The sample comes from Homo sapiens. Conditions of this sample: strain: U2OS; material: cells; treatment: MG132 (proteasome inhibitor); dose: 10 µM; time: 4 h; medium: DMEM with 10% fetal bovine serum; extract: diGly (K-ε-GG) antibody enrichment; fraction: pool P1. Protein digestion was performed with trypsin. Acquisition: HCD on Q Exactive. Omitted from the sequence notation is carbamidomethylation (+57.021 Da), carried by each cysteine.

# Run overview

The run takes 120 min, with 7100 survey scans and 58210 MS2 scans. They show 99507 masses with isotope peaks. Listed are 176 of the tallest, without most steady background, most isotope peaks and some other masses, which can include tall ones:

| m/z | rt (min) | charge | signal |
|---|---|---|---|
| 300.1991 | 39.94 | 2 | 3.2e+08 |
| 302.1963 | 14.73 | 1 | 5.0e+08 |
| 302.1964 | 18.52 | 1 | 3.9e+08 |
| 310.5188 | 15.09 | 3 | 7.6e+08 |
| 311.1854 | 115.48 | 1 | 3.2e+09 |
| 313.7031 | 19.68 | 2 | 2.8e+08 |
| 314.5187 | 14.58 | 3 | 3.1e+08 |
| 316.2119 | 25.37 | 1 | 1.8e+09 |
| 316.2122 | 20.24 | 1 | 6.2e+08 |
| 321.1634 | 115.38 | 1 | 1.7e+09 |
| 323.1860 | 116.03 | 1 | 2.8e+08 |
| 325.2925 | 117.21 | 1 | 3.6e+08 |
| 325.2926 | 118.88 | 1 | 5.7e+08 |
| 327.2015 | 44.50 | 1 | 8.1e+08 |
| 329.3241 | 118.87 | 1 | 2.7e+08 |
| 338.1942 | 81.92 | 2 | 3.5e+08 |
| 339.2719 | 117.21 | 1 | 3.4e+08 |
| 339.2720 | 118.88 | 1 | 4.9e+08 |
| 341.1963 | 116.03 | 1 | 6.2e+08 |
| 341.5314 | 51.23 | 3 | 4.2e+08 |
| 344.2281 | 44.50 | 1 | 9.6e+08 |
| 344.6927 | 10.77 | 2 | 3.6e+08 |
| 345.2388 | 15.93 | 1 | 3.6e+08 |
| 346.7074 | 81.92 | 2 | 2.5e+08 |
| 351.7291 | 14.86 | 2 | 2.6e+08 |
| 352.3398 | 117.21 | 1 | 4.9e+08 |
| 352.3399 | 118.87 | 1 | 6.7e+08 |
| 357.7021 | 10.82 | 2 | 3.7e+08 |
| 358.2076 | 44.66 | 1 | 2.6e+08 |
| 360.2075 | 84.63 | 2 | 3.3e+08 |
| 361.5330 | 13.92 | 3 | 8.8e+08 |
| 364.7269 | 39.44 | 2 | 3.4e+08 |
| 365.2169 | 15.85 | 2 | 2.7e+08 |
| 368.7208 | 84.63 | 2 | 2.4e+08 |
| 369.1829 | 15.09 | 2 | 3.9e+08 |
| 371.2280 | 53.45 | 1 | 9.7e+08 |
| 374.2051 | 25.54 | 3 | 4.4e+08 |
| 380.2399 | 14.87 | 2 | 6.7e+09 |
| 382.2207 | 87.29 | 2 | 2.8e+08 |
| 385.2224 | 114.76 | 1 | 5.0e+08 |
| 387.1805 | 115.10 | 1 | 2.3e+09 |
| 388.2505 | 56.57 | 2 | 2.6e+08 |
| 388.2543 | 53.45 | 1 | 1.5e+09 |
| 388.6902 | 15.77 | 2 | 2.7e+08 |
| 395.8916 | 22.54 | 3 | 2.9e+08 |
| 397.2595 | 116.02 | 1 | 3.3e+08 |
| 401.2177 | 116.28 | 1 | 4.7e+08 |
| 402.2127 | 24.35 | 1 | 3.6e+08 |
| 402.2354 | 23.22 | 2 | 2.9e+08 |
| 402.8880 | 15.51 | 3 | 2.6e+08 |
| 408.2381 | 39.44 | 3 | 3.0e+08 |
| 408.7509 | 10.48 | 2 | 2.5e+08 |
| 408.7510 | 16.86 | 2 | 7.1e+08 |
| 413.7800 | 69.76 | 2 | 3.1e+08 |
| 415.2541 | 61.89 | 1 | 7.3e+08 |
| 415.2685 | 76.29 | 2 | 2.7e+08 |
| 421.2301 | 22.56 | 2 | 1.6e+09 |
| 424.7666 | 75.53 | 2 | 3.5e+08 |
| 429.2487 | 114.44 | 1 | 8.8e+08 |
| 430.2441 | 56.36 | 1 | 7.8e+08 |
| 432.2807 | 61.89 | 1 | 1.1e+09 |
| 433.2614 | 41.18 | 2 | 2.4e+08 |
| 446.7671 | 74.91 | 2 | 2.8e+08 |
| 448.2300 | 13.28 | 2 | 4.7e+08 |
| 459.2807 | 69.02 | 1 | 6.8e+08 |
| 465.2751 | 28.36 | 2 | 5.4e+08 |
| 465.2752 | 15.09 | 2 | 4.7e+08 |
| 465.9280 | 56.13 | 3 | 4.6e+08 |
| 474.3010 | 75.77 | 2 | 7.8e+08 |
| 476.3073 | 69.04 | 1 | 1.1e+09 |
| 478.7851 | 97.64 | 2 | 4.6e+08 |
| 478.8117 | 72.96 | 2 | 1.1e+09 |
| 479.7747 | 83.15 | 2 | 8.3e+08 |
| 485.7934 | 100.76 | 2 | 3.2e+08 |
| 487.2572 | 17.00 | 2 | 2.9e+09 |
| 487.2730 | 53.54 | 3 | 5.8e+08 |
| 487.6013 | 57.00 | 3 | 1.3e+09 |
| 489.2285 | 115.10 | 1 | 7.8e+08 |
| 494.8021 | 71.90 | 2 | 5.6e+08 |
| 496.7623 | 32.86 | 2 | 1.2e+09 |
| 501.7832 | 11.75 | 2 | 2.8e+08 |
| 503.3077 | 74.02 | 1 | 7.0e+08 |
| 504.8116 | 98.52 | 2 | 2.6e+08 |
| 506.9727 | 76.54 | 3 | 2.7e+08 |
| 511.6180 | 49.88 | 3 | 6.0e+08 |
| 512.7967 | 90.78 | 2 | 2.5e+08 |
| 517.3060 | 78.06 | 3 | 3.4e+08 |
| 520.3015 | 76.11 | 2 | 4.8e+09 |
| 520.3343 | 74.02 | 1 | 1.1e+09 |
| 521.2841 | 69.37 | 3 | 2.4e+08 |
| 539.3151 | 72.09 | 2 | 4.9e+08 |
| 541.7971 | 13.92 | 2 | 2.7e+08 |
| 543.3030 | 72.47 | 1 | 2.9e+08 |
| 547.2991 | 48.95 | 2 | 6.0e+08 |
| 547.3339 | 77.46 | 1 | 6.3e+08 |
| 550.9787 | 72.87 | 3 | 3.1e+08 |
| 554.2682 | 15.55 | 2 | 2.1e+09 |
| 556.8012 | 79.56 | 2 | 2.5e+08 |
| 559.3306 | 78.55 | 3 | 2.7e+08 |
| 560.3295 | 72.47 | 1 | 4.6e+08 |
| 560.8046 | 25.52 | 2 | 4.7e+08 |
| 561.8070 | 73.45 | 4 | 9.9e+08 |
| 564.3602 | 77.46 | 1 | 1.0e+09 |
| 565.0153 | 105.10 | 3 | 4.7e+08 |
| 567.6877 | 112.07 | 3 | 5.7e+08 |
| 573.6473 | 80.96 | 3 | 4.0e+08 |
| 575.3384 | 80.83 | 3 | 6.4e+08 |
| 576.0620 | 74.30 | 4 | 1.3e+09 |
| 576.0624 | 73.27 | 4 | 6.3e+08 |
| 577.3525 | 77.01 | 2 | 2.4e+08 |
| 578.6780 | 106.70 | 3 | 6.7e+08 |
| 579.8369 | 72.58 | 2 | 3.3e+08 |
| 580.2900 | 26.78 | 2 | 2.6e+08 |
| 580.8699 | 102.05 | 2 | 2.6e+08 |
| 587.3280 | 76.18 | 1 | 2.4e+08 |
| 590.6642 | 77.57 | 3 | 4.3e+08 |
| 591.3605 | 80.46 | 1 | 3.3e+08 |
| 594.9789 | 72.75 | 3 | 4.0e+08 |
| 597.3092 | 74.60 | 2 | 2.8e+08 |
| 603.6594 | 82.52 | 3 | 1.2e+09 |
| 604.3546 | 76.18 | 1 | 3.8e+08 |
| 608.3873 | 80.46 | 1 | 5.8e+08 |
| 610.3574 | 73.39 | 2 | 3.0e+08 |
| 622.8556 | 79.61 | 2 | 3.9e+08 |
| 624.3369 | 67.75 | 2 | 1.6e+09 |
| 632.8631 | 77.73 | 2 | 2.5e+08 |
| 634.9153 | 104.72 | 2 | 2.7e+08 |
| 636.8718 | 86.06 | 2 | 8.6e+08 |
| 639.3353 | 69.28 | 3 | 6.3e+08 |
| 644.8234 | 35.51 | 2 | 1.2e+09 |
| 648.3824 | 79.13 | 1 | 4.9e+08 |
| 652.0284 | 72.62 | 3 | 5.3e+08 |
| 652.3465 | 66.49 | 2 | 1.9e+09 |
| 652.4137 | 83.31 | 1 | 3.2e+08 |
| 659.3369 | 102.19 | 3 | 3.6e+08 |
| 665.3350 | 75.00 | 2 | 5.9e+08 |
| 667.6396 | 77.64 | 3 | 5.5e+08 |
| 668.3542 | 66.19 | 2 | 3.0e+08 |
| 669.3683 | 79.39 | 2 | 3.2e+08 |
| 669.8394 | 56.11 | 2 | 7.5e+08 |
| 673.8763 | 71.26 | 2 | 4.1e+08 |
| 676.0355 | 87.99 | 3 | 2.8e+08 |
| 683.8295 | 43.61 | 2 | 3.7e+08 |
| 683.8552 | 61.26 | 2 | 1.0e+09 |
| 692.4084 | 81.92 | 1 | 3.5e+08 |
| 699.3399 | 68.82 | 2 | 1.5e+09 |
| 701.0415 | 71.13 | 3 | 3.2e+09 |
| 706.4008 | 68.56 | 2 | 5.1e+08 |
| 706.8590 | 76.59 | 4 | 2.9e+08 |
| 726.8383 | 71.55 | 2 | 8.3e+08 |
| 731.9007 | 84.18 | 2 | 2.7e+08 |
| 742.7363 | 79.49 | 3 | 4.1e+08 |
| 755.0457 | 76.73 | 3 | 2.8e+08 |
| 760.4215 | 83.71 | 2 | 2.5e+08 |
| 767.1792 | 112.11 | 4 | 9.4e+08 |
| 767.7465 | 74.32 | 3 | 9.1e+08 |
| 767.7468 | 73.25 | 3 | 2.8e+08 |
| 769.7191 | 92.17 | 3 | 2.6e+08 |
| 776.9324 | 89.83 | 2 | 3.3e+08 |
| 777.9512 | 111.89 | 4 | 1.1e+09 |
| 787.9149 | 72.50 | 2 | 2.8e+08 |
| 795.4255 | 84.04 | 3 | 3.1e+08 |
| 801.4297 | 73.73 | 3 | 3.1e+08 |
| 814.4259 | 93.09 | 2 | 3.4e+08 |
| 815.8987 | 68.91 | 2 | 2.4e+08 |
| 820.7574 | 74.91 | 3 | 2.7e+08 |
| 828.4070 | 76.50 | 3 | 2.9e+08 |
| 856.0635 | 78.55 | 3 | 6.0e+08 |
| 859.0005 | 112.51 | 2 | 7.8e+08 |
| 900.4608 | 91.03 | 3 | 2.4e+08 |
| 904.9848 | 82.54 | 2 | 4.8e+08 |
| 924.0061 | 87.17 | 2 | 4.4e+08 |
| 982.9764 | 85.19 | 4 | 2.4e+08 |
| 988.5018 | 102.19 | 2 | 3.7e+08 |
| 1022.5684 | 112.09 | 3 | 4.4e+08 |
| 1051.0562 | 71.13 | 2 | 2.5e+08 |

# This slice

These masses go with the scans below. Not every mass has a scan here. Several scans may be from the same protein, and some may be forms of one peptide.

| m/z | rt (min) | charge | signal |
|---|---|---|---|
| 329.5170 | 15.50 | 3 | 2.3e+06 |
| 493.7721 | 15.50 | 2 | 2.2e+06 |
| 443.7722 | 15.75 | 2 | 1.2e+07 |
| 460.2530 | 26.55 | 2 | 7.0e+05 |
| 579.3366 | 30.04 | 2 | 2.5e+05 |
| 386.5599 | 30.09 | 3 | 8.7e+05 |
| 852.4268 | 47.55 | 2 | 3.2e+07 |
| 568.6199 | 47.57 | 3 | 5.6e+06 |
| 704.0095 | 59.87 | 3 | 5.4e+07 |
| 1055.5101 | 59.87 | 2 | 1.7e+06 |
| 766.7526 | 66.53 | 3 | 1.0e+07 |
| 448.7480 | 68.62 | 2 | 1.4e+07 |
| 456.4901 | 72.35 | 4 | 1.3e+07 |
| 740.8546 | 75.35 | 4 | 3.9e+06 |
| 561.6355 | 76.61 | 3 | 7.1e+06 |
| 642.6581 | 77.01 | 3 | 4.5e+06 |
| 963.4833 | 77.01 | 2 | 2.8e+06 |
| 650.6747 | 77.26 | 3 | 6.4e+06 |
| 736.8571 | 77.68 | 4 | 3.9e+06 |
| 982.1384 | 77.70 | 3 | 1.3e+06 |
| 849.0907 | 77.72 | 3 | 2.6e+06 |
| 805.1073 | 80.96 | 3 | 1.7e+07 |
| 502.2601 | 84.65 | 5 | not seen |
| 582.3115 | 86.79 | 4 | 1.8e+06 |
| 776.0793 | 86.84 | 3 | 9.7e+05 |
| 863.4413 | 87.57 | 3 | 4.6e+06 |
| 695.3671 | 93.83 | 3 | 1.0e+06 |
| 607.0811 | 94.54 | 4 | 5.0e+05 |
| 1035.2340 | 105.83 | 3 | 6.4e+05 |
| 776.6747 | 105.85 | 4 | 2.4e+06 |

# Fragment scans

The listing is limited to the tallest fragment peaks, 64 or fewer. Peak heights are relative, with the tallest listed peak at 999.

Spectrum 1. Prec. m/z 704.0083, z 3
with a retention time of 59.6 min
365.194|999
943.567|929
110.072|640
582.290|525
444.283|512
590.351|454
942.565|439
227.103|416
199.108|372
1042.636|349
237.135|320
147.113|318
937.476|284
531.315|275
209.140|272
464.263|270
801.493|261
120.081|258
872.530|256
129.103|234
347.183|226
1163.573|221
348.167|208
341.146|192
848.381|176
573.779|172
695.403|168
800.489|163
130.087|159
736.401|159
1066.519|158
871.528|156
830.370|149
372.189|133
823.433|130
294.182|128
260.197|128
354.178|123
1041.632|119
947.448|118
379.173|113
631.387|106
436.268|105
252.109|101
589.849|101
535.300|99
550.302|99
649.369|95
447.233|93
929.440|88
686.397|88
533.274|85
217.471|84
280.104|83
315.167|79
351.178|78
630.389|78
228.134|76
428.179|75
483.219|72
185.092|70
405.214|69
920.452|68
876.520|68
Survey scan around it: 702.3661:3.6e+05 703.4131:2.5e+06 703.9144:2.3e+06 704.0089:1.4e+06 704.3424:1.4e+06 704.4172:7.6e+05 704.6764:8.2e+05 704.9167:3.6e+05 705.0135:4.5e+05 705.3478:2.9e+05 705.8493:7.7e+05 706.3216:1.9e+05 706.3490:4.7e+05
Labelled peaks: y1 +K = 147.113, y2 +F = 294.182, y4 +QQ = 550.302, y5 +V = 649.369, y6 +S = 736.401, y7 +S = 823.433, y8 +N = 937.476, y9 +E = 1066.519, y10 +P = 1163.573, y10^2+ = 582.290, b2 +EK(gg) = 372.189, b6 = 848.381, b7 +V = 947.448, y1-H2O = 129.103, y1-NH3 = 130.087, y3-NH3 = 405.214, y4-NH3 = 533.274, y8-NH3 = 920.452, y10-NH3^2+ = 573.779, b2-H2O = 354.178, b3-H2O = 483.219, b6-H2O = 830.370, b7-H2O = 929.440, internal-SVQ = 315.167, internal-PEN = 341.146, internal-PENS = 428.179, immonium F = 120.081
First choice: EK(gg)EEFAVPENSSVQQFK
Match probability: 0.99
Source protein: Ubiquilin-1 (UBQLN1, Q9UMX0) (or a close relative)
Further peaks fit a co-eluting peptide: LNHVAAGLVSPSLK (2+), giving b2 = 228.134, y2 = 260.197, b3 = 365.194, y4 = 444.283, b4 = 464.263, y5 = 531.315, b5 = 535.300, y8 = 800.489, y9 = 871.528, y10 = 942.565, y11 = 1041.632

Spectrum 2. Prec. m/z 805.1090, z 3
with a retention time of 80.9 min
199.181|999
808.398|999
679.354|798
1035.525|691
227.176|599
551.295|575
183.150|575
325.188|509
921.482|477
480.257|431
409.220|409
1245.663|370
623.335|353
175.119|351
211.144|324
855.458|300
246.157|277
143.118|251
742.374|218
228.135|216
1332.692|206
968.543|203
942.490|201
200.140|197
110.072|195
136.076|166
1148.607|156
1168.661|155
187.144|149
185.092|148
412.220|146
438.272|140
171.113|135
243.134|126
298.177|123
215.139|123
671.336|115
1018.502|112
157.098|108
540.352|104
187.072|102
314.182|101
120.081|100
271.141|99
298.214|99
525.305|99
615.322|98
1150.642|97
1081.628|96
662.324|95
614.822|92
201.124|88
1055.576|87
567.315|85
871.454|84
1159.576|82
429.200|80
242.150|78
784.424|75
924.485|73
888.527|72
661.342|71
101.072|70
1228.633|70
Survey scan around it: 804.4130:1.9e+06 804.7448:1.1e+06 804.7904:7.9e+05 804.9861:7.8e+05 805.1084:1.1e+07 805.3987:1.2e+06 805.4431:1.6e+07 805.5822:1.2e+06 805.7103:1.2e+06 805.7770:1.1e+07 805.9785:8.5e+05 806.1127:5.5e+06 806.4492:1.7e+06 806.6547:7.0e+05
Labelled peaks: y1 +R = 175.119, y2 +A = 246.157, y3 +Y = 409.220, y4 +A = 480.257, y5 +A = 551.295, y6 +Q = 679.354, y7 +E = 808.398, y8 +L = 921.482, y9 +N = 1035.525, y10 +L = 1148.607, y11 +P = 1245.663, y11^2+ = 623.335, y12 +S = 1332.692, b2 +II = 227.176, b3 +A = 298.214, b4 +K(gg) = 540.352, b7 +GEE = 855.458, b8 +L = 968.543, b9 +L = 1081.628, b10 +S = 1168.661, y6-NH3 = 662.324, y9-NH3 = 1018.502, y11-NH3 = 1228.633, y11-NH3^2+ = 614.822, b10-H2O = 1150.642, a2 = 199.181, internal-SP-CO = 157.098, internal-PL-CO = 183.150, internal-SP = 185.092, internal-GE = 187.072, internal-LN-CO = 200.140, internal-LS = 201.124, internal-PL = 211.144, internal-EL-CO = 215.139, internal-LN = 228.135, internal-EL = 243.134, internal-QAA = 271.141, internal-LSP = 298.177, internal-AK(gg) = 314.182, internal-PLN = 325.188, internal-SPLN = 412.220, internal-GEEL = 429.200, internal-PLNL = 438.272, internal-PLNLE = 567.315, immonium Q = 101.072, immonium Y = 136.076, y11-NH3^2+ 13C = 615.322
First choice: IIAK(gg)GEELLSPLNLEQAAYAR
Match probability: 0.99
Source protein: Unconventional myosin-Ic (MYO1C, O00159)

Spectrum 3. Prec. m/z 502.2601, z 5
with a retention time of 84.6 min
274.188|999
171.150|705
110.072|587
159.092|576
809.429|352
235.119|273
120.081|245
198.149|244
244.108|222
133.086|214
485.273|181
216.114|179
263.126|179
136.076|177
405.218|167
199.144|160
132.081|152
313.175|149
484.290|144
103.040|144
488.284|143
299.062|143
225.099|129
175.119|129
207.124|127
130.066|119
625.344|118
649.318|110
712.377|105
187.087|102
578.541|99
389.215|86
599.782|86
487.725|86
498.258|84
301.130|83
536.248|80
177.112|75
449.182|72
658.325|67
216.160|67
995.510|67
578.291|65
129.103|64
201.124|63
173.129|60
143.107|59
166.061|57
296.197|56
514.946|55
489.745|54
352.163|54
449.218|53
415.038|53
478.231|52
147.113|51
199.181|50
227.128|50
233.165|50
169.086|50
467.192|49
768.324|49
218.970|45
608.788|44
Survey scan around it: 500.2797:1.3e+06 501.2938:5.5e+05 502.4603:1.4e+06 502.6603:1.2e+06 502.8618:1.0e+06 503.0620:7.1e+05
Labelled peaks: no ion series assigned
First choice: unidentified

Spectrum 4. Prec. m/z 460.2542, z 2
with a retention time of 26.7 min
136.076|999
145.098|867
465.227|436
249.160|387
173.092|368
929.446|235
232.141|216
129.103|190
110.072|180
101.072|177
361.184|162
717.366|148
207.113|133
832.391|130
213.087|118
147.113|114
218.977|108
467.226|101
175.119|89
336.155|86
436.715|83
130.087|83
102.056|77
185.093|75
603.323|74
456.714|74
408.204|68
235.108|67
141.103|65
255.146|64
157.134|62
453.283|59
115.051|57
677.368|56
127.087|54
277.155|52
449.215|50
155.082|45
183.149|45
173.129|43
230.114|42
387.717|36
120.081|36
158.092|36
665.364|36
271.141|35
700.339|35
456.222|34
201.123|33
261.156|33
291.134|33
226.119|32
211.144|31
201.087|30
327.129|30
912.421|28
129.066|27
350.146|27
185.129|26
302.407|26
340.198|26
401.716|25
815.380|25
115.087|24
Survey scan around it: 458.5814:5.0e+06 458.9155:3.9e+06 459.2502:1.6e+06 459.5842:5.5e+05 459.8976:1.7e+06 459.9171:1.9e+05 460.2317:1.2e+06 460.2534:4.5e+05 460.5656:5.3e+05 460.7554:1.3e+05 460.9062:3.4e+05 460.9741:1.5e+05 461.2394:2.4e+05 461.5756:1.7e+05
Labelled peaks: y2 +HV = 255.146, y4 +PD = 467.226, y6 +PL = 677.368, b2 +K(gg)P = 340.198, b3 +L = 453.283, b5 +PD = 665.364, b6^2+ +H = 401.716, y4-H2O = 449.215, immonium H = 110.072
First choice: K(gg)PLPDHV
Match probability: 0.55
Source protein: Small ribosomal subunit protein uS3 (RPS3, P23396), if the peptide is right

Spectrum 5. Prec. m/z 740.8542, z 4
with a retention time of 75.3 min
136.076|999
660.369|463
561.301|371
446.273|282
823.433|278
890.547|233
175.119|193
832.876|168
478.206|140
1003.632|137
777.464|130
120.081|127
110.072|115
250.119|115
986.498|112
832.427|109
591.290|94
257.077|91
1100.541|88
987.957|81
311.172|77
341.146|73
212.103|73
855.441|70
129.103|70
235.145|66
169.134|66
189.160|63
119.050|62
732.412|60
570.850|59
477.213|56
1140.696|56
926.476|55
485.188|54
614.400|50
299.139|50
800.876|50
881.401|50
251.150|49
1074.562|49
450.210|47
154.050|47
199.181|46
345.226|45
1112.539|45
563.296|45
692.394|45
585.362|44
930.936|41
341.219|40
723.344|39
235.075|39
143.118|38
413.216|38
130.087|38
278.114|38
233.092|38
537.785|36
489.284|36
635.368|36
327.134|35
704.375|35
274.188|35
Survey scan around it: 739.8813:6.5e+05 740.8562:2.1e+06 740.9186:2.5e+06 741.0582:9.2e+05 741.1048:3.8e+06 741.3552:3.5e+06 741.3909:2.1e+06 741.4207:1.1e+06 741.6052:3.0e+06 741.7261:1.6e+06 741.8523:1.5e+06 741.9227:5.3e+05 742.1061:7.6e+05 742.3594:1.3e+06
Labelled peaks: y1 +R = 175.119, y2 +V = 274.188, y3 +A = 345.226, y4 +T = 446.273, y5 +D = 561.301, y6 +V = 660.369, y7 +Y = 823.433, y8 +Y = 986.498, y9 +N = 1100.541, b2 +SM(ox) = 235.075, b3 +K(gg) = 477.213, b5 +FV = 723.344, b14^2+ = 832.876, b15^2+ +P = 881.401, b16^2+ +V = 930.936, b17^2+ +N = 987.957, b3-CH4SO = 413.216, internal-NY-CO = 250.119, internal-IH = 251.150, internal-NY = 278.114, internal-YY-CO = 299.139, internal-PVN = 311.172, internal-YY = 327.134, internal-K(gg)FV = 489.284, immonium H = 110.072, immonium F = 120.081, immonium Y = 136.076
First choice: SM(ox)K(gg)FVDGLM(ox)IHSGDPVNYYVDTAVR
Match probability: 0.99
Source protein: Small ribosomal subunit protein uS3 (RPS3, P23396)

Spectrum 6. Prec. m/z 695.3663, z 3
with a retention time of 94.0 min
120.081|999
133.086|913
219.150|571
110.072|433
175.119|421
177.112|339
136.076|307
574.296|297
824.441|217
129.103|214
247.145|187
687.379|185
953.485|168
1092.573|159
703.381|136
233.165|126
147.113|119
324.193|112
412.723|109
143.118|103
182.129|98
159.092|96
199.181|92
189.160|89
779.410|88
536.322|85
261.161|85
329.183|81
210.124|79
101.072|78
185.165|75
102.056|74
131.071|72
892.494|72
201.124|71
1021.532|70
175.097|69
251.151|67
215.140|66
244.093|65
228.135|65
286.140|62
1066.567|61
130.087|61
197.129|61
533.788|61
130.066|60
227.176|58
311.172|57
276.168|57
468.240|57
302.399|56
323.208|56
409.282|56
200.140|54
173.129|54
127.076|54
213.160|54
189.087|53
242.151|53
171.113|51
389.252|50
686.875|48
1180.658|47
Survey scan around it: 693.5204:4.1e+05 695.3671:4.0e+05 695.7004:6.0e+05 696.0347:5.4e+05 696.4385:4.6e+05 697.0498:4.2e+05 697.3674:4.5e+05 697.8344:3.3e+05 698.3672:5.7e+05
Labelled peaks: y1 +R = 175.119, y2 +T = 276.168, y3 +L = 389.252, y4 +F = 536.322, y6 +NE = 779.410, y7 +L = 892.494, y8 +E = 1021.532, y9 +A = 1092.573, b2 +FV = 247.145, a2 = 219.150, internal-ADG = 244.093, internal-VAD = 286.140, immonium E = 102.056, immonium F = 120.081
First choice: FVADGIFK(gg)AELNEFLTR
Match probability: 0.99
Source protein: Small ribosomal subunit protein uS3 (RPS3, P23396)

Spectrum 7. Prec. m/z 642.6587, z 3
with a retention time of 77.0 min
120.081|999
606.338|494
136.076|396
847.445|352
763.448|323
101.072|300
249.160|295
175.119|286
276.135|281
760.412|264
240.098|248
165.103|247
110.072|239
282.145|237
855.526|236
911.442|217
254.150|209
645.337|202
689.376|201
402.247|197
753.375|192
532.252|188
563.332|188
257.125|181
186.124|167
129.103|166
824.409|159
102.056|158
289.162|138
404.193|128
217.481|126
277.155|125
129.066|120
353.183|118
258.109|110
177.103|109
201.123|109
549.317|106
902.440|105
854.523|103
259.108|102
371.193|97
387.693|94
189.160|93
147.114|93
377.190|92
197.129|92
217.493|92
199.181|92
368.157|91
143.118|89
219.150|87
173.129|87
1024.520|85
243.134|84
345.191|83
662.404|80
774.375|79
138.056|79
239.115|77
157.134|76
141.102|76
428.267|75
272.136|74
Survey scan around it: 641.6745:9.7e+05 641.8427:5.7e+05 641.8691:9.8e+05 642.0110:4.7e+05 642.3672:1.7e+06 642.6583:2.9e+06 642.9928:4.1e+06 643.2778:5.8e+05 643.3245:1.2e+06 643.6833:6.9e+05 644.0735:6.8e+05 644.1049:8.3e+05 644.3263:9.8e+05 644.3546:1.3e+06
Labelled peaks: y1 +R = 175.119, y2 +N = 289.162, y3 +L = 402.247, y4 +F = 549.317, y5 +G = 606.338, y6 +M(ox) = 753.375, y6^2+ = 377.190, y7 +A = 824.409, y8 +S = 911.442, y9 +L = 1024.520, b2 +FQ = 276.135, b3 +Q = 404.193, b4 +Q = 532.252, b5 +L = 645.337, b6 +E = 774.375, b7 +Q = 902.440, y2-NH3 = 272.136, y6-CH4SO = 689.376, y6-CH4SO^2+ = 345.191, y7-CH4SO = 760.412, y8-CH4SO = 847.445, b2-NH3 = 259.108, internal-QLE-H2O = 353.183, internal-QLE = 371.193, immonium Q = 101.072, immonium E = 102.056, immonium F = 120.081
First choice: FQQQLEQLSAM(ox)GFLNR
Match probability: 0.99
Source protein: Ubiquilin-1 (UBQLN1, Q9UMX0)

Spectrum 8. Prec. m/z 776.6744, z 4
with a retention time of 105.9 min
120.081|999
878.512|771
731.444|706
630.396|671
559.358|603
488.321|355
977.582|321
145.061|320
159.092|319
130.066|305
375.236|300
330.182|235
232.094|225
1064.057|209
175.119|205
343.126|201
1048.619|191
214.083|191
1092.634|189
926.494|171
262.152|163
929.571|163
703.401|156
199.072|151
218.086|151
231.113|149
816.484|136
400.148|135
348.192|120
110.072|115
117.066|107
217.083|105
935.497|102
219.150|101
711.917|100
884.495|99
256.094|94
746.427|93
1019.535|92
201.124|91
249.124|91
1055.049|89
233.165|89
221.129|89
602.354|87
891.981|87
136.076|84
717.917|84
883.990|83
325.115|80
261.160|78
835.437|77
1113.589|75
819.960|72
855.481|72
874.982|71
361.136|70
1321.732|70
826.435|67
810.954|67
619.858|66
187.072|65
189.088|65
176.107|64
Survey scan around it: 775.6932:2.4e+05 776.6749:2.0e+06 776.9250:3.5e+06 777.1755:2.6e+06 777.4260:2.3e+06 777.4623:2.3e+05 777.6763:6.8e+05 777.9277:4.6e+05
Labelled peaks: y1 +R = 175.119, y2 +S = 262.152, y3 +I = 375.236, y4 +I = 488.321, y5 +A = 559.358, y6 +A = 630.396, y7 +T = 731.444, y8 +F = 878.512, y9 +V = 977.582, y10 +A = 1048.619, y12 +SW = 1321.732, y13^2+ +L = 717.917, y20^2+ = 1019.535, b2 +SG = 145.061, b3 +S = 232.094, b4 +E = 361.136, b18^2+ = 835.437, b19^2+ +L = 891.981, b20^2+ +S = 935.497, b22^2+ +WA = 1064.057, b23^2+ +V = 1113.589, b3-H2O = 214.083, b4-H2O = 343.126, b5-H2O = 400.148, b18-H2O^2+ = 826.435, b20-H2O^2+ = 926.494, b22-H2O^2+ = 1055.049, a2 = 117.066, internal-EG = 187.072, internal-SE-CO = 189.088, internal-SE-H2O = 199.072, internal-LS = 201.124, internal-SE = 217.083, internal-FT-CO = 221.129, internal-FT-H2O = 231.113, internal-FT = 249.124, internal-VFT-H2O = 330.182, internal-VFT = 348.192, immonium H = 110.072, immonium F = 120.081, immonium W = 159.092
First choice: SGSEGPVLLLLHGGGHSALSWAVFTAAIISR
Match probability: 0.99
Source protein: Protein phosphatase methylesterase 1 (PPME1, Q9Y570)

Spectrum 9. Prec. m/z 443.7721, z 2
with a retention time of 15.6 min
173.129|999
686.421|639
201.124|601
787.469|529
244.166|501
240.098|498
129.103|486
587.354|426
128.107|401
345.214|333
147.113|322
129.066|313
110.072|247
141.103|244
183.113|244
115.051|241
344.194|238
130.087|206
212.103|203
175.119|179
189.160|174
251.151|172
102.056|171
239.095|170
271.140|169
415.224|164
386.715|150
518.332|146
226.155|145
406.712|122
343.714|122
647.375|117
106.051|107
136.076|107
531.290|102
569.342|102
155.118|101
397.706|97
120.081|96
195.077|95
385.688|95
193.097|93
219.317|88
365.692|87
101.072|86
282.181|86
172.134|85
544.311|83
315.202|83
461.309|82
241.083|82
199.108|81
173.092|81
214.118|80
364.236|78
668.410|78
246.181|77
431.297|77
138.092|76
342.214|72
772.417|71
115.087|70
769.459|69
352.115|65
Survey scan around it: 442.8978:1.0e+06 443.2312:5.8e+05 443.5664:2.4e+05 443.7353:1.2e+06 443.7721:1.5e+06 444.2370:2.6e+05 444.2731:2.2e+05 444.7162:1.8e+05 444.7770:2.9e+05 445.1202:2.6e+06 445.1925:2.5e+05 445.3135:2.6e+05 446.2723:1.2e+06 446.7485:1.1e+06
Labelled peaks: y1 +K = 147.113, y2 +P = 244.166, y3 +T = 345.214, y4 +K(gg) = 587.354, y5 +V = 686.421, y5^2+ = 343.714, y6 +T = 787.469, b2 +VT = 201.124, y1-H2O = 129.103, y1-NH3 = 130.087, y2-H2O = 226.155, y4-H2O = 569.342, y5-H2O = 668.410, y6-H2O = 769.459, b2-H2O = 183.113, b3-H2O = 282.181, a2 = 173.129, internal-TP = 199.108, internal-VK(gg) = 342.214, internal-K(gg)T = 344.194, internal-TVK(gg)T = 544.311
First choice: VTVK(gg)TPK
Match probability: 0.99
Source protein: Ubiquilin-1 (UBQLN1, Q9UMX0) (or a close relative)

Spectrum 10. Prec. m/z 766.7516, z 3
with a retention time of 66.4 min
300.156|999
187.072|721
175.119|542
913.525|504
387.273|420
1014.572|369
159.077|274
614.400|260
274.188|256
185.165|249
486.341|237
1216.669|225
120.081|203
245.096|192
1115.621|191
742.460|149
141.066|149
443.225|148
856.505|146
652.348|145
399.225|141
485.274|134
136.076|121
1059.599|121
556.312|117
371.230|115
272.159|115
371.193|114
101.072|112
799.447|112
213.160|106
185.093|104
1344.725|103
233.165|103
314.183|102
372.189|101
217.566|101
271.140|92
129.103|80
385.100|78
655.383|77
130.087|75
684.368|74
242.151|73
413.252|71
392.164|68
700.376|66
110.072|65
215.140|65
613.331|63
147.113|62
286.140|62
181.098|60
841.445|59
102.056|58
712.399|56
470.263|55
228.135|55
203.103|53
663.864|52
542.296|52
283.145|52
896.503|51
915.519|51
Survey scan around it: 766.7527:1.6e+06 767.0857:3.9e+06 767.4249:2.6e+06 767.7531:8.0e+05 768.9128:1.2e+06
Labelled peaks: y1 +R = 175.119, y2 +V = 274.188, y3 +L = 387.273, y4 +V = 486.341, y5 +Q = 614.400, y6 +Q = 742.460, y7 +N = 856.505, y8 +G = 913.525, y9 +T = 1014.572, y10 +T = 1115.621, y11 +T = 1216.669, y12 +Q = 1344.725, b2 +GE = 187.072, b3 +L = 300.156, b4 +V = 399.225, b5 +A = 470.263, b6 +K(gg) = 712.399, b7 +E = 841.445, y8-NH3 = 896.503, y12-H2O^2+ = 663.864, b12-H2O^2+ = 684.368, a2 = 159.077, a3 = 272.159, a4 = 371.230, internal-TT-H2O = 185.093, internal-LV-CO = 185.165, internal-TT = 203.103, internal-LV = 213.160, internal-QV = 228.135, internal-IQ = 242.151, internal-AK(gg) = 314.183, internal-EIQ = 371.193, internal-K(gg)E = 372.189, internal-VAK(gg) = 413.252, internal-AK(gg)E = 443.225, internal-K(gg)EI = 485.274, internal-VAK(gg)E = 542.296, internal-AK(gg)EI = 556.312, internal-K(gg)EIQ = 613.331, immonium Q = 101.072, immonium E = 102.056
First choice: GELVAK(gg)EIQTTTGNQQVLVR
Match probability: 0.99
Source protein: Retinol dehydrogenase 11 (RDH11, Q8TC12)

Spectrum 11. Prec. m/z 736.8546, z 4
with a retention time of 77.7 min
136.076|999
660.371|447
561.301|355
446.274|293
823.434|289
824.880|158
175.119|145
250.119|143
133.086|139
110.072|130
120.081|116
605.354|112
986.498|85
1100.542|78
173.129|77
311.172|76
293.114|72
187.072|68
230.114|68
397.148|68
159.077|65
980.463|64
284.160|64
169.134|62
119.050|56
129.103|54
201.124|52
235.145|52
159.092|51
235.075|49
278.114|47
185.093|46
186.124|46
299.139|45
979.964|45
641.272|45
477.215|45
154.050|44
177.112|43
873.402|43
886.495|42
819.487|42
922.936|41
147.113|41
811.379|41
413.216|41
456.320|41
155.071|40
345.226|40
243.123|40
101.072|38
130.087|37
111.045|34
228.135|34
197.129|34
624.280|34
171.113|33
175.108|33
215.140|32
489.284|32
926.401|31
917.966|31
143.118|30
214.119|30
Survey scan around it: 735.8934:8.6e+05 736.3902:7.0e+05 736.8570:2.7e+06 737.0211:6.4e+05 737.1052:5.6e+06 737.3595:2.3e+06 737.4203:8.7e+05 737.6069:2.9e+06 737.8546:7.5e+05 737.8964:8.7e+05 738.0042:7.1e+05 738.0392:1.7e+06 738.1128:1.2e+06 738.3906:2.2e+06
Relative to scan 5, this peptide measures about 16.00 Da lighter. Recurring here: that scan's y1, y3, y4, y5, y6, y7, y8 and y9. Shifted by that mass, divided by the ion's charge: scan 5's b14^2+ to 824.880, b15^2+ to 873.402, b16^2+ to 922.936, b17^2+ to 979.964.
Labelled peaks: y1 +R = 175.119, y3 +AV = 345.226, y4 +T = 446.274, y5 +D = 561.301, y6 +V = 660.371, y7 +Y = 823.434, y8 +Y = 986.498, y9 +N = 1100.542, b2 +SM(ox) = 235.075, b3 +K(gg) = 477.215, b4 +F = 624.280, b14^2+ = 824.880, b15^2+ +P = 873.402, b16^2+ +V = 922.936, b17^2+ +N = 979.964, b3-CH4SO = 413.216, internal-GL-CO = 143.118, internal-PV-CO = 169.134, internal-GL = 171.113, internal-VN-CO = 186.124, internal-PV = 197.129, internal-VN = 214.119, internal-NY-CO = 250.119, internal-NY = 278.114, internal-PVN = 311.172, internal-HSGD = 397.148, internal-K(gg)FV = 489.284, immonium H = 110.072, immonium F = 120.081, immonium Y = 136.076, b17^2+ 13C = 980.463
First choice: SM(ox)K(gg)FVDGLMIHSGDPVNYYVDTAVR
Match probability: 0.99
Source protein: Small ribosomal subunit protein uS3 (RPS3, P23396)

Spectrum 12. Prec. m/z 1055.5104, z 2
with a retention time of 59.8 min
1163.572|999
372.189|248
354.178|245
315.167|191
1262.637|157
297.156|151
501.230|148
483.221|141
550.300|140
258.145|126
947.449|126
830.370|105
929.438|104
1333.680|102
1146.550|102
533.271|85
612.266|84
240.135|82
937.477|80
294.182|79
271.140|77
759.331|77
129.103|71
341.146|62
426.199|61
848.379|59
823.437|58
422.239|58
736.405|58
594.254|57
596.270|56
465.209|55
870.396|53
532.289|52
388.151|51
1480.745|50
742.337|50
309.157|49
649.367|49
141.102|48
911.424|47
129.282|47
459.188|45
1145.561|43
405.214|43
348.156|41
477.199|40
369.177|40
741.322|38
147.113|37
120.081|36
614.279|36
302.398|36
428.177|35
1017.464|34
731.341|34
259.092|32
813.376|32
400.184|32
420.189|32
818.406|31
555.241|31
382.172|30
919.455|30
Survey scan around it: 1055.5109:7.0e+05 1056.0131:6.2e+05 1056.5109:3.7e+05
The same neutral mass as scan 1, in a different charge state and at about the same time. The peaks in common include that scan's y1, y2, y4, y5, y6, y7, y8 and y10.
Labelled peaks: y1 +K = 147.113, y2 +F = 294.182, y3 +Q = 422.239, y4 +Q = 550.300, y5 +V = 649.367, y6 +S = 736.405, y7 +S = 823.437, y8 +N = 937.477, y10 +PE = 1163.572, y11 +V = 1262.637, y12 +A = 1333.680, y13 +F = 1480.745, b2 +EK(gg) = 372.189, b3 +E = 501.230, b6 +EFA = 848.379, b7 +V = 947.449, y1-H2O = 129.103, y3-NH3 = 405.214, y4-H2O = 532.289, y4-NH3 = 533.271, y10-H2O = 1145.561, y10-NH3 = 1146.550, b2-H2O = 354.178, b3-H2O = 483.221, b4-H2O = 612.266, b5-H2O = 759.331, b6-H2O = 830.370, b7-H2O = 929.438, a7 = 919.455, internal-EE = 259.092, internal-SVQ-H2O = 297.156, internal-SVQ = 315.167, internal-PEN = 341.146, internal-EFA = 348.156, internal-PENS = 428.177, internal-EEFA = 477.199, internal-PENSSV = 614.279, immonium F = 120.081
First choice: EK(gg)EEFAVPENSSVQQFK
Match probability: 0.99
Source protein: Ubiquilin-1 (UBQLN1, Q9UMX0) (or a close relative)

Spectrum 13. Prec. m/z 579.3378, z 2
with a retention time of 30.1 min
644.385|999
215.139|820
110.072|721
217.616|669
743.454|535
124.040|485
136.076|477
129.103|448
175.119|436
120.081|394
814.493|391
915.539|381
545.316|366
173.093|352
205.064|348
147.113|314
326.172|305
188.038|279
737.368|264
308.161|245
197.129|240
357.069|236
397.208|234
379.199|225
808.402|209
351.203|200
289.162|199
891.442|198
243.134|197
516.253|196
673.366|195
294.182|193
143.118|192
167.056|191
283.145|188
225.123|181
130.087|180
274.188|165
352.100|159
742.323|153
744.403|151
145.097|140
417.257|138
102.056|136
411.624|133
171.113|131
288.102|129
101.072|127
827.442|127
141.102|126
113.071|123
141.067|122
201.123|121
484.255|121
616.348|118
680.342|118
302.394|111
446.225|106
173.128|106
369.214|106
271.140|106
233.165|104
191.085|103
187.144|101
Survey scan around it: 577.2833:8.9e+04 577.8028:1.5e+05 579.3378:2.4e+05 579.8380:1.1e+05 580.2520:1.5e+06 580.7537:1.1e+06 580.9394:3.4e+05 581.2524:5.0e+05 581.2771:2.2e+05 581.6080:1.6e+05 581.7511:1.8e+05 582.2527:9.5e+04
Labelled peaks: y1 +R = 175.119, y2 +K(gg) = 417.257, y3 +Q = 545.316, y4 +V = 644.385, y5 +V = 743.454, y6 +A = 814.493, y7 +T = 915.539, b2 +EL = 243.134, b2-H2O = 225.123, b3-H2O = 326.172, b4-H2O = 397.208, a1 = 102.056, a2 = 215.139, immonium Q = 101.072
First choice: ELTAVVQK(gg)R
Match probability: 0.99
Source protein: Small ribosomal subunit protein uS3 (RPS3, P23396)

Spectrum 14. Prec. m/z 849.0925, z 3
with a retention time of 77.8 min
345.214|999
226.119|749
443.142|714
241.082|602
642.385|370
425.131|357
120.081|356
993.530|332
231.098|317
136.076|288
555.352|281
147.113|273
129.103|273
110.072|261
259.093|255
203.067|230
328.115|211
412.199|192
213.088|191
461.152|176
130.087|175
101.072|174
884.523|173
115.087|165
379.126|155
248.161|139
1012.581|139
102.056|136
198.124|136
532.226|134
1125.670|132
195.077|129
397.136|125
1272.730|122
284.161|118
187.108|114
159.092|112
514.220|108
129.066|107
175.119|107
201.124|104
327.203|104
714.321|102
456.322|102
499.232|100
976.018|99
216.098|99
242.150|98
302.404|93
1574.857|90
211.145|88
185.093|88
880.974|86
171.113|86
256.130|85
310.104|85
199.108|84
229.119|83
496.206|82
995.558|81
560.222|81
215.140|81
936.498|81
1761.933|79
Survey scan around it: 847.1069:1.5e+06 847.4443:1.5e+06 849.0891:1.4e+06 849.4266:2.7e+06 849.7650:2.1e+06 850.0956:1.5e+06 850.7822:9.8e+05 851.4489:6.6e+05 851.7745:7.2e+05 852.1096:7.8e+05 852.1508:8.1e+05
Labelled peaks: y1 +K = 147.113, y2 +T = 248.161, y3 +P = 345.214, y5 +PL = 555.352, y6 +S = 642.385, y7 +K(gg) = 884.523, y8 +Q = 1012.581, y9 +L = 1125.670, y10 +F = 1272.730, y13 +SSQ = 1574.857, y14^2+ +W = 880.974, y16^2+ +PQ = 993.530, b2 +EE = 259.093, b4 +SD = 461.152, b5 +V = 560.222, y1-H2O = 129.103, y1-NH3 = 130.087, y3-H2O = 327.203, y8-NH3 = 995.558, b2-H2O = 241.082, b3-H2O = 328.115, b4-H2O = 443.142, a1 = 102.056, a2 = 231.098, a5 = 532.226, internal-PT-CO = 171.113, internal-SP = 185.093, internal-PQ-CO = 198.124, internal-PT = 199.108, internal-SD = 203.067, internal-PL = 211.145, internal-SQ = 216.098, internal-PQ = 226.119, internal-LQ = 242.150, internal-PQW = 412.199, internal-PQWS = 499.232, internal-PQWSSQ = 714.321, immonium Q = 101.072, immonium F = 120.081, immonium W = 159.092
First choice: EESDVPQWSSQFLQK(gg)SPLPTK
Match probability: 0.99
Source protein: Abasic site processing protein HMCES (HMCES, Q96FZ2)

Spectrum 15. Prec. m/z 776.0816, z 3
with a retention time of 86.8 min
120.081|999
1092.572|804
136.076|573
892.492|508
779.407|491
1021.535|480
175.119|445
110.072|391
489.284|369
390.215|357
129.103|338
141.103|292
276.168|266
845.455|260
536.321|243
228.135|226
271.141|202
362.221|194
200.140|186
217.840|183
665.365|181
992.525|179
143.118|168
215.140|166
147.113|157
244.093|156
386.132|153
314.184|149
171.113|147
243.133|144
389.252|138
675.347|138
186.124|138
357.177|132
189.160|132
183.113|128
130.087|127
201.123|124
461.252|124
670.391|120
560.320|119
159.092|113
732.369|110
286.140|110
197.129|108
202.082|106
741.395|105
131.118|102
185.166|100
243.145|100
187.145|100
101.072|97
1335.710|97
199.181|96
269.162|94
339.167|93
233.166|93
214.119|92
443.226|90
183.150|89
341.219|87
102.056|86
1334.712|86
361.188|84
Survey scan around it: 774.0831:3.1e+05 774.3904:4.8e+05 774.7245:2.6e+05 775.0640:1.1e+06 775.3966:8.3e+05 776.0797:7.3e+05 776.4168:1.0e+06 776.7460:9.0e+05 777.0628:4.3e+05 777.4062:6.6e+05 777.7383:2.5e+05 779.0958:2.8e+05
Compared with scan 6, the neutral mass is about 242.15 Da heavier. Shared peaks include scan 6's y1, y2, y3, y4, y6, y7, y8 and y9. Moved by the same mass: scan 6's b2 to 489.284 (b3 here).
Labelled peaks: y1 +R = 175.119, y2 +T = 276.168, y3 +L = 389.252, y4 +F = 536.321, y5 +E = 665.365, y6 +N = 779.407, y7 +L = 892.492, y8 +E = 1021.535, y9 +A = 1092.572, y10 +K(gg) = 1334.712, y11^2+ +F = 741.395, b2 +K(gg)F = 390.215, b3 +V = 489.284, b4 +A = 560.320, b5 +D = 675.347, b6 +G = 732.369, b7 +I = 845.455, b8 +F = 992.525, y3-H2O^2+ = 186.124, a2 = 362.221, internal-VA-CO = 143.118, internal-VA = 171.113, internal-LT-CO = 187.145, internal-LT-H2O = 197.129, internal-LN-CO = 200.140, internal-LT = 215.140, internal-LN = 228.135, internal-EL = 243.133, internal-NE = 244.093, internal-VAD = 286.140, internal-K(gg)A = 314.184, internal-ELN-H2O = 339.167, internal-ELN = 357.177, internal-K(gg)AE = 443.226, internal-FK(gg)A = 461.252, immonium E = 102.056, immonium F = 120.081, y10 13C = 1335.710
First choice: K(gg)FVADGIFK(gg)AELNEFLTR
Match probability: 0.90
Source protein: Small ribosomal subunit protein uS3 (RPS3, P23396)

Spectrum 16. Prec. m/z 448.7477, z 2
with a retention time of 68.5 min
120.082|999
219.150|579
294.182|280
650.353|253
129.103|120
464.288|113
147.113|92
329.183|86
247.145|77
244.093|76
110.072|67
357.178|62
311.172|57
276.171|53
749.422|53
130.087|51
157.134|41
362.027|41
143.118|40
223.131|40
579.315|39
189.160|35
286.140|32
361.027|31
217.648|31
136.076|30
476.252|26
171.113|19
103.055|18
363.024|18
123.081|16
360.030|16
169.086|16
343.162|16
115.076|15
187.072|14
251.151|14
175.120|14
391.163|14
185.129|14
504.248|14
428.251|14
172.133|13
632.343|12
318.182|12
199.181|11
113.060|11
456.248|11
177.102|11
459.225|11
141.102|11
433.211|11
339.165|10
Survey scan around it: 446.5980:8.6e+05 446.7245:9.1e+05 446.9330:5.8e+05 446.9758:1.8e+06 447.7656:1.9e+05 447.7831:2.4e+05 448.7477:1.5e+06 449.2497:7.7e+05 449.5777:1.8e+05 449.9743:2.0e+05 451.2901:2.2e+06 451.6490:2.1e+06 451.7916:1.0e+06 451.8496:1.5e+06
Labelled peaks: y1 +K = 147.113, y2 +F = 294.182, y4 +GI = 464.288, y5 +D = 579.315, y6 +A = 650.353, y7 +V = 749.422, b2 +FV = 247.145, b3 +A = 318.182, b4 +D = 433.211, y1-H2O = 129.103, y1-NH3 = 130.087, y2-H2O = 276.171, y6-H2O = 632.343, a2 = 219.150, internal-VA-CO = 143.118, internal-VA = 171.113, internal-AD = 187.072, internal-ADG = 244.093, internal-VAD = 286.140, internal-VADG = 343.162, internal-ADGI = 357.178, immonium F = 120.082
First choice: FVADGIFK
Match probability: 0.99
Source protein: Small ribosomal subunit protein uS3 (RPS3, P23396)

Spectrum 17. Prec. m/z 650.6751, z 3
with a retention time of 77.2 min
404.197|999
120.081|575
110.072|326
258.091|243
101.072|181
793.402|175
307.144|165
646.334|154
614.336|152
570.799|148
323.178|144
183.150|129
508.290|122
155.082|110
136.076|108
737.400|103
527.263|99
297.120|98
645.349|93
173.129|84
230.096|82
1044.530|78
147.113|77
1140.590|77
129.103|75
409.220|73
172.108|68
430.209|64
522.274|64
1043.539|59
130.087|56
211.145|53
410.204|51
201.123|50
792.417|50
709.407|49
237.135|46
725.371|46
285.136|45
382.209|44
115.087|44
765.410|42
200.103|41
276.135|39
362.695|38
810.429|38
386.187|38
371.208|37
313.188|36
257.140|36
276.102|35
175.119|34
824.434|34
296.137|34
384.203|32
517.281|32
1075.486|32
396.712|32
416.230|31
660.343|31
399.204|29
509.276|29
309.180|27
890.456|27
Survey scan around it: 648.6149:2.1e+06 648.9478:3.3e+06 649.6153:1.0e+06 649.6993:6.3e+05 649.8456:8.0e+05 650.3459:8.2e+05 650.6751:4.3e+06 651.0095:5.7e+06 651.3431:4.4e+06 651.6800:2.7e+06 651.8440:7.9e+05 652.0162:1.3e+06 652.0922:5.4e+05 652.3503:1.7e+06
Labelled peaks: y1 +K = 147.113, y2 +C = 307.144, y3 +P = 404.197, y4 +I = 517.281, y5 +P = 614.336, y9 = 1043.539, y9^2+ = 522.274, y10 +P = 1140.590, y10^2+ = 570.799, b2 +QA = 200.103, b7 = 810.429, y1-H2O = 129.103, y1-NH3 = 130.087, y3-H2O = 386.187, y6-NH3 = 725.371, b3-H2O = 296.137, b3-NH3 = 297.120, b4-H2O = 409.220, b4-NH3 = 410.204, b5-H2O = 508.290, b5-NH3 = 509.276, b6-H2O = 645.349, b6-NH3 = 646.334, b6-H2O^2+ = 323.178, b7-H2O = 792.417, b7-NH3 = 793.402, b7-H2O^2+ = 396.712, b8-NH3 = 890.456, b10-NH3 = 1044.530, a1 = 101.072, a2 = 172.108, internal-PG = 155.082, internal-PI-CO = 183.150, internal-PI = 211.145, internal-PC-CO = 230.096, internal-VH = 237.135, internal-HF-CO = 257.140, internal-PC = 258.091, internal-FQ = 276.135, internal-HF = 285.136, internal-VHF = 384.203, internal-FPPG = 399.204, internal-PGFQ = 430.209, internal-PPGFQ = 527.263, immonium H = 110.072, immonium F = 120.081
First choice: QANLVHFPPGFQPIPCK
Match probability: 0.99
Source protein: Signal recognition particle subunit SRP68 (SRP68, Q9UHB9)

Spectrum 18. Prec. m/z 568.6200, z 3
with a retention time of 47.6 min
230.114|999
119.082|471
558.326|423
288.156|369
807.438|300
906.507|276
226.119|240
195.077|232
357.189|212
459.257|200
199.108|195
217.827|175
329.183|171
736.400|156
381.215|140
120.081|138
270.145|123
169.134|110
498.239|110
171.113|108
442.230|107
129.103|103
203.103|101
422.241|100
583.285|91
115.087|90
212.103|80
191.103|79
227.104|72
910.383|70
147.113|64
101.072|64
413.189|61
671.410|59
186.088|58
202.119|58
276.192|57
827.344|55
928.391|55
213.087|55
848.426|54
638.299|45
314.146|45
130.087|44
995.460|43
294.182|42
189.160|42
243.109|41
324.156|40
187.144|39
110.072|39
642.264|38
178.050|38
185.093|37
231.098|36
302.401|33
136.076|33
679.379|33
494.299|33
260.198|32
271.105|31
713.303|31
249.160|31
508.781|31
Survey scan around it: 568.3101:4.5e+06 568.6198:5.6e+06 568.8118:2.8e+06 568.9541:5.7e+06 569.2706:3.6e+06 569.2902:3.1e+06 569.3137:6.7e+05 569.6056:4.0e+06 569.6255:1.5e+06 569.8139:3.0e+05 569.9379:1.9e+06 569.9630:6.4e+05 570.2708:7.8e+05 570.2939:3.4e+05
Labelled peaks: y2 +TA = 191.103, y3 +P = 288.156, b3 +GGK(gg) = 357.189, b5 +PE = 583.285, b8 +PPA = 848.426, b9 +M(ox) = 995.460, b9^2+ = 498.239, y3-H2O = 270.145, immonium Q = 101.072
First choice: GGK(gg)PEPPAM(ox)PQPVPTA
Match probability: 0.90
Source protein: Small ribosomal subunit protein uS3 (RPS3, P23396)
Further peaks fit a co-eluting peptide: TQVAGGQLSFK (2+), giving y1 = 147.113, b2 = 230.114, y2 = 294.182, b3 = 329.183, y3 = 381.215, y4 = 494.299, y6 = 679.379, y7 = 736.400, y8 = 807.438, y9 = 906.507

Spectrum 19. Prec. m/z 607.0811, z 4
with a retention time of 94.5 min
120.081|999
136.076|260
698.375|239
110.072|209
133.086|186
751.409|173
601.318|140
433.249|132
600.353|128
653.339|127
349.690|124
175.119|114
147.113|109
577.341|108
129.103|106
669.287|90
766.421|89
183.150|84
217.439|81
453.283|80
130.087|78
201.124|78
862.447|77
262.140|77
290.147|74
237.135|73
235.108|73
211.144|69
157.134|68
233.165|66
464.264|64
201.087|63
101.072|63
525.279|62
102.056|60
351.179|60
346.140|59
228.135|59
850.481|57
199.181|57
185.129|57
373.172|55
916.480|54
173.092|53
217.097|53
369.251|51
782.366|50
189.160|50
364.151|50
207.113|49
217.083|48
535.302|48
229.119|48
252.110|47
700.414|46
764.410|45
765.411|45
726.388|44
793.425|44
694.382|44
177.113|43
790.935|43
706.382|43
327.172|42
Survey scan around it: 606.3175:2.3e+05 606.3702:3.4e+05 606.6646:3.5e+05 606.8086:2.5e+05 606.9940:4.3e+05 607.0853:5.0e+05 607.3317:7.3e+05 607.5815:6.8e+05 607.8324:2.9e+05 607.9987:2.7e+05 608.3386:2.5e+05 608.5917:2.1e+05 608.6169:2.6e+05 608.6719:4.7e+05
Labelled peaks: y1 +K = 147.113, y2 +D = 262.140, y5 +PLE = 601.318, y6 +P = 698.375, y6^2+ = 349.690, y8 +AF = 916.480, b3 +K(gg)PL = 453.283, b4 +F = 600.353, b6 +FD = 862.447, b13^2+ = 790.935, y1-H2O = 129.103, y1-NH3 = 130.087, y3-H2O = 373.172, internal-NHV = 351.179, internal-LNHV = 464.264, immonium E = 102.056, immonium H = 110.072, immonium F = 120.081
First choice: K(gg)PLFFDLALNHVAFPPLEDK
Match probability: 0.90
Source protein: Signal recognition particle subunit SRP68 (SRP68, Q9UHB9)

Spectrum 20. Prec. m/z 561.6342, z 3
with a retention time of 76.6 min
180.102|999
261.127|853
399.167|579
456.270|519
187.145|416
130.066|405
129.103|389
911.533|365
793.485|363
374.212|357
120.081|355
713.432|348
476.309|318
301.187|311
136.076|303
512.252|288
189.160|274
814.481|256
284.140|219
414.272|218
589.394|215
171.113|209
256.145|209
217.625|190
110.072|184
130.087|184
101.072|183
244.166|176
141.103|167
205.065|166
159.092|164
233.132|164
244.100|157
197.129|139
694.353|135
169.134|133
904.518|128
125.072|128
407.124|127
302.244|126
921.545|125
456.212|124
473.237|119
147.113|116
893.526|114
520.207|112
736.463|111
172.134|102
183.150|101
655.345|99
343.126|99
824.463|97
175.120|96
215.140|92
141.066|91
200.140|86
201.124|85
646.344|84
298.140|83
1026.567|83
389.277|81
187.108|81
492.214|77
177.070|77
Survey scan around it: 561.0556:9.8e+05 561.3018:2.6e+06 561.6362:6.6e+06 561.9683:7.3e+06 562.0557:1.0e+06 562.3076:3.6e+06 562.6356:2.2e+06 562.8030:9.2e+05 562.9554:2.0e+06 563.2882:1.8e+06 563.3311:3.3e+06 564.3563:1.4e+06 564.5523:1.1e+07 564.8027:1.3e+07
Labelled peaks: y1 +K = 147.113, y2 +P = 244.166, y3 +G = 301.187, y4 +I = 414.272, y6 +GK(gg) = 713.432, y7 +T = 814.481, y8 +P = 911.533, y8^2+ = 456.270, y9 +D = 1026.567, y11^2+ +PW = 655.345, b2 +IM(ox) = 261.127, b3 +L = 374.212, y1-H2O = 129.103, y1-NH3 = 130.087, y8-H2O = 893.526, y11-H2O^2+ = 646.344, b2-CH4SO = 197.129, a2 = 233.132, internal-PWD = 399.167, internal-LPWD = 512.252, immonium W = 159.092
First choice: IM(ox)LPWDPTGK(gg)IGPK
Match probability: 0.99
Source protein: Small ribosomal subunit protein uS3 (RPS3, P23396)

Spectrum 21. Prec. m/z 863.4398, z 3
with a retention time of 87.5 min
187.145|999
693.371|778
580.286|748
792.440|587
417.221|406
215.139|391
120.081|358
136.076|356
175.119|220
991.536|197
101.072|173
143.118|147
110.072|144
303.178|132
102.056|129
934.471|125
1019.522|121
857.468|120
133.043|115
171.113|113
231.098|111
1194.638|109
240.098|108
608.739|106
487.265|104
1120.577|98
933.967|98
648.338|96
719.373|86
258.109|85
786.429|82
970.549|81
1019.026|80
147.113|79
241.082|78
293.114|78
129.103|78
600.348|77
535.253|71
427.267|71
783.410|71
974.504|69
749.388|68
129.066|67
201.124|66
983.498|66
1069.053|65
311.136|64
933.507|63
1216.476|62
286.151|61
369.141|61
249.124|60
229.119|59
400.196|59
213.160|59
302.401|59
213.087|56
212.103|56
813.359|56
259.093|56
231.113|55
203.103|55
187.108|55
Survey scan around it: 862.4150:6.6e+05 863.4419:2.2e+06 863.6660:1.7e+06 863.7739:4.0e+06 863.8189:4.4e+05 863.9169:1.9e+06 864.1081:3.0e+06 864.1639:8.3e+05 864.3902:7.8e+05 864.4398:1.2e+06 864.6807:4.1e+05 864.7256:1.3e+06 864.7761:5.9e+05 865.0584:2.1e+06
Labelled peaks: y1 +R = 175.119, y2 +Q = 303.178, y3 +N = 417.221, y4 +Y = 580.286, y5 +L = 693.371, y6 +V = 792.440, y8 +QA = 991.536, y9 +E = 1120.577, b2 +TI = 215.139, b5 +YEK(gg) = 749.388, b7 +LA = 933.507, y2-NH3 = 286.151, y3-NH3 = 400.196, y8-NH3 = 974.504, a2 = 187.145, internal-AV-CO = 143.118, internal-AV = 171.113, internal-TE-CO = 203.103, internal-TE-H2O = 213.087, internal-VL = 213.160, internal-TE = 231.098, internal-FT-H2O = 231.113, internal-EQ-H2O = 240.098, internal-EE-H2O = 241.082, internal-FT = 249.124, internal-EQ = 258.109, internal-EE = 259.093, internal-YE = 293.114, internal-K(gg)LA = 427.267, internal-YEK(gg) = 535.253, internal-IYEK(gg) = 648.338, immonium Q = 101.072, immonium E = 102.056, immonium F = 120.081, immonium Y = 136.076
First choice: TIYEK(gg)LASAFTEEQAVLYNQR
Match probability: 0.99
Source protein: Signal recognition particle subunit SRP68 (SRP68, Q9UHB9)
Further peaks fit a co-eluting peptide: ANEFHDVNCEVVAVSVDSHFSHLAWINTPR (4+), giving y4 = 487.265, y5 = 600.348, y6 = 786.429, b7 = 813.359, y7 = 857.468, y8 = 970.549, y10 = 1194.638, b10 = 1216.476

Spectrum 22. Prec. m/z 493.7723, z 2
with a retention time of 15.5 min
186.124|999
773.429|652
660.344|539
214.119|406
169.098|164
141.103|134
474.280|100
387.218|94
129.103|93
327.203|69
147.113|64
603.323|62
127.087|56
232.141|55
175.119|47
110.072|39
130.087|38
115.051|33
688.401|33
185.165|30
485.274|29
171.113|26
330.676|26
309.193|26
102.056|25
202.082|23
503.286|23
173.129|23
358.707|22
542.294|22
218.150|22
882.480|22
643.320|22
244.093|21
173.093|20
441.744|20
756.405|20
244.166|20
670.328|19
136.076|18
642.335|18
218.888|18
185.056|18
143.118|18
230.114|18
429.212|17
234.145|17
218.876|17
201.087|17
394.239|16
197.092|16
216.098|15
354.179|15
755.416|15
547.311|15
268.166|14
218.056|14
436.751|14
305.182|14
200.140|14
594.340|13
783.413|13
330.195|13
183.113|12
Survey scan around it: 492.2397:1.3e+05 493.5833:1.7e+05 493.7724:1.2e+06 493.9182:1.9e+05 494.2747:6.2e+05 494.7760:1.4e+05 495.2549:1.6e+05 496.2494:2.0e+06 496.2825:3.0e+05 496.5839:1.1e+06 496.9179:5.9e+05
Labelled peaks: y1 +R = 175.119, y2 +G = 232.141, y3 +K(gg) = 474.280, y4 +E = 603.323, y5 +G = 660.344, y5^2+ = 330.676, y6 +L = 773.429, y6^2+ = 387.218, y7^2+ +V = 436.751, b2 +NV = 214.119, b3 +L = 327.203, y5-H2O = 642.335, y5-NH3 = 643.320, y6-NH3 = 756.405, b2-NH3 = 197.092, b3-H2O = 309.193, a2 = 186.124, internal-LG-CO = 143.118, internal-LG = 171.113, internal-GEK(gg) = 429.212, internal-LGEK(gg) = 542.294, immonium E = 102.056
First choice: NVLGEK(gg)GR
Match probability: 0.99
Source protein: Small ribosomal subunit protein uS3 (RPS3, P23396)

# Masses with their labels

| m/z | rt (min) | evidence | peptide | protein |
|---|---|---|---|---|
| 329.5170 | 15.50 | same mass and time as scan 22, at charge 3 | NVLGEK(gg)GR | RPS3 |
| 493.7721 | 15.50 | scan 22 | NVLGEK(gg)GR | RPS3 |
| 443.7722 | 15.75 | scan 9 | VTVK(gg)TPK | UBQLN1 (or a close relative) |
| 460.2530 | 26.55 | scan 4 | K(gg)PLPDHV (uncertain) | RPS3, if the peptide is right |
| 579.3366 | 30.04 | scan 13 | ELTAVVQK(gg)R | RPS3 |
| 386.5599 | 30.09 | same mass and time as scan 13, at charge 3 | ELTAVVQK(gg)R | RPS3 |
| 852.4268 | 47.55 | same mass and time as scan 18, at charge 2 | GGK(gg)PEPPAM(ox)PQPVPTA | RPS3 |
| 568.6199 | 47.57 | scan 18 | GGK(gg)PEPPAM(ox)PQPVPTA | RPS3 |
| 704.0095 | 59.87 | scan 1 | EK(gg)EEFAVPENSSVQQFK | UBQLN1 (or a close relative) |
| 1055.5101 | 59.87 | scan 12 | EK(gg)EEFAVPENSSVQQFK | UBQLN1 (or a close relative) |
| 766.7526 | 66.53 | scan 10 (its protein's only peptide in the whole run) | GELVAK(gg)EIQTTTGNQQVLVR | RDH11 (rests on one peptide) |
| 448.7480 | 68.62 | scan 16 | FVADGIFK | RPS3 |
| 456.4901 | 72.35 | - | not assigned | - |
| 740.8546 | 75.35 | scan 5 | SM(ox)K(gg)FVDGLM(ox)IHSGDPVNYYVDTAVR | RPS3 |
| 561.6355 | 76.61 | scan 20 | IM(ox)LPWDPTGK(gg)IGPK | RPS3 |
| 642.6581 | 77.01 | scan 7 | FQQQLEQLSAM(ox)GFLNR | UBQLN1 |
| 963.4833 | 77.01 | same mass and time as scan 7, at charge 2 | FQQQLEQLSAM(ox)GFLNR | UBQLN1 |
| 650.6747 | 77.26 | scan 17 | QANLVHFPPGFQPIPCK | SRP68 |
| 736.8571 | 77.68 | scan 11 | SM(ox)K(gg)FVDGLMIHSGDPVNYYVDTAVR | RPS3 |
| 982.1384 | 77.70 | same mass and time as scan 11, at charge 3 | SM(ox)K(gg)FVDGLMIHSGDPVNYYVDTAVR | RPS3 |
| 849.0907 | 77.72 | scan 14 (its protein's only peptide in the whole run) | EESDVPQWSSQFLQK(gg)SPLPTK | HMCES (rests on one peptide) |
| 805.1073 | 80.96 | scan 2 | IIAK(gg)GEELLSPLNLEQAAYAR | MYO1C |
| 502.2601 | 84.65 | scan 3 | not assigned | - |
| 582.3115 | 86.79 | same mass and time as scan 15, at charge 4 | K(gg)FVADGIFK(gg)AELNEFLTR | RPS3 |
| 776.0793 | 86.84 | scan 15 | K(gg)FVADGIFK(gg)AELNEFLTR | RPS3 |
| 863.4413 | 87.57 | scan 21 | TIYEK(gg)LASAFTEEQAVLYNQR | SRP68 |
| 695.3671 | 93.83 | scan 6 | FVADGIFK(gg)AELNEFLTR | RPS3 |
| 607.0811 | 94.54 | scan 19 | K(gg)PLFFDLALNHVAFPPLEDK | SRP68 |
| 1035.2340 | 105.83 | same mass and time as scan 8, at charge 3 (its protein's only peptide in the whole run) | SGSEGPVLLLLHGGGHSALSWAVFTAAIISR | PPME1 (rests on one peptide) |
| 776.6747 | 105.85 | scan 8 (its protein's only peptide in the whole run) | SGSEGPVLLLLHGGGHSALSWAVFTAAIISR | PPME1 (rests on one peptide) |

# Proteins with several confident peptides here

- Scans 1, 7, 9 and 12: 3 peptides of Ubiquilin-1 (UBQLN1, Q9UMX0). These scans cover residues 39-62 and 547-562 of its 589 residues. 2 of the peptides could also come from a close relative.
- Scans 5, 6, 11, 13, 15, 16, 18, 20 and 22: 8 peptides of Small ribosomal subunit protein uS3 (RPS3, P23396). These scans cover residues 10-27, 57-64, 68-76, 149-173, 188-201 and 228-243 of its 243 residues. Scan 4 may belong here too.
- Scans 17, 19 and 21: 3 peptides of Signal recognition particle subunit SRP68 (SRP68, Q9UHB9). These scans cover residues 216-236 and 571-606 of its 627 residues.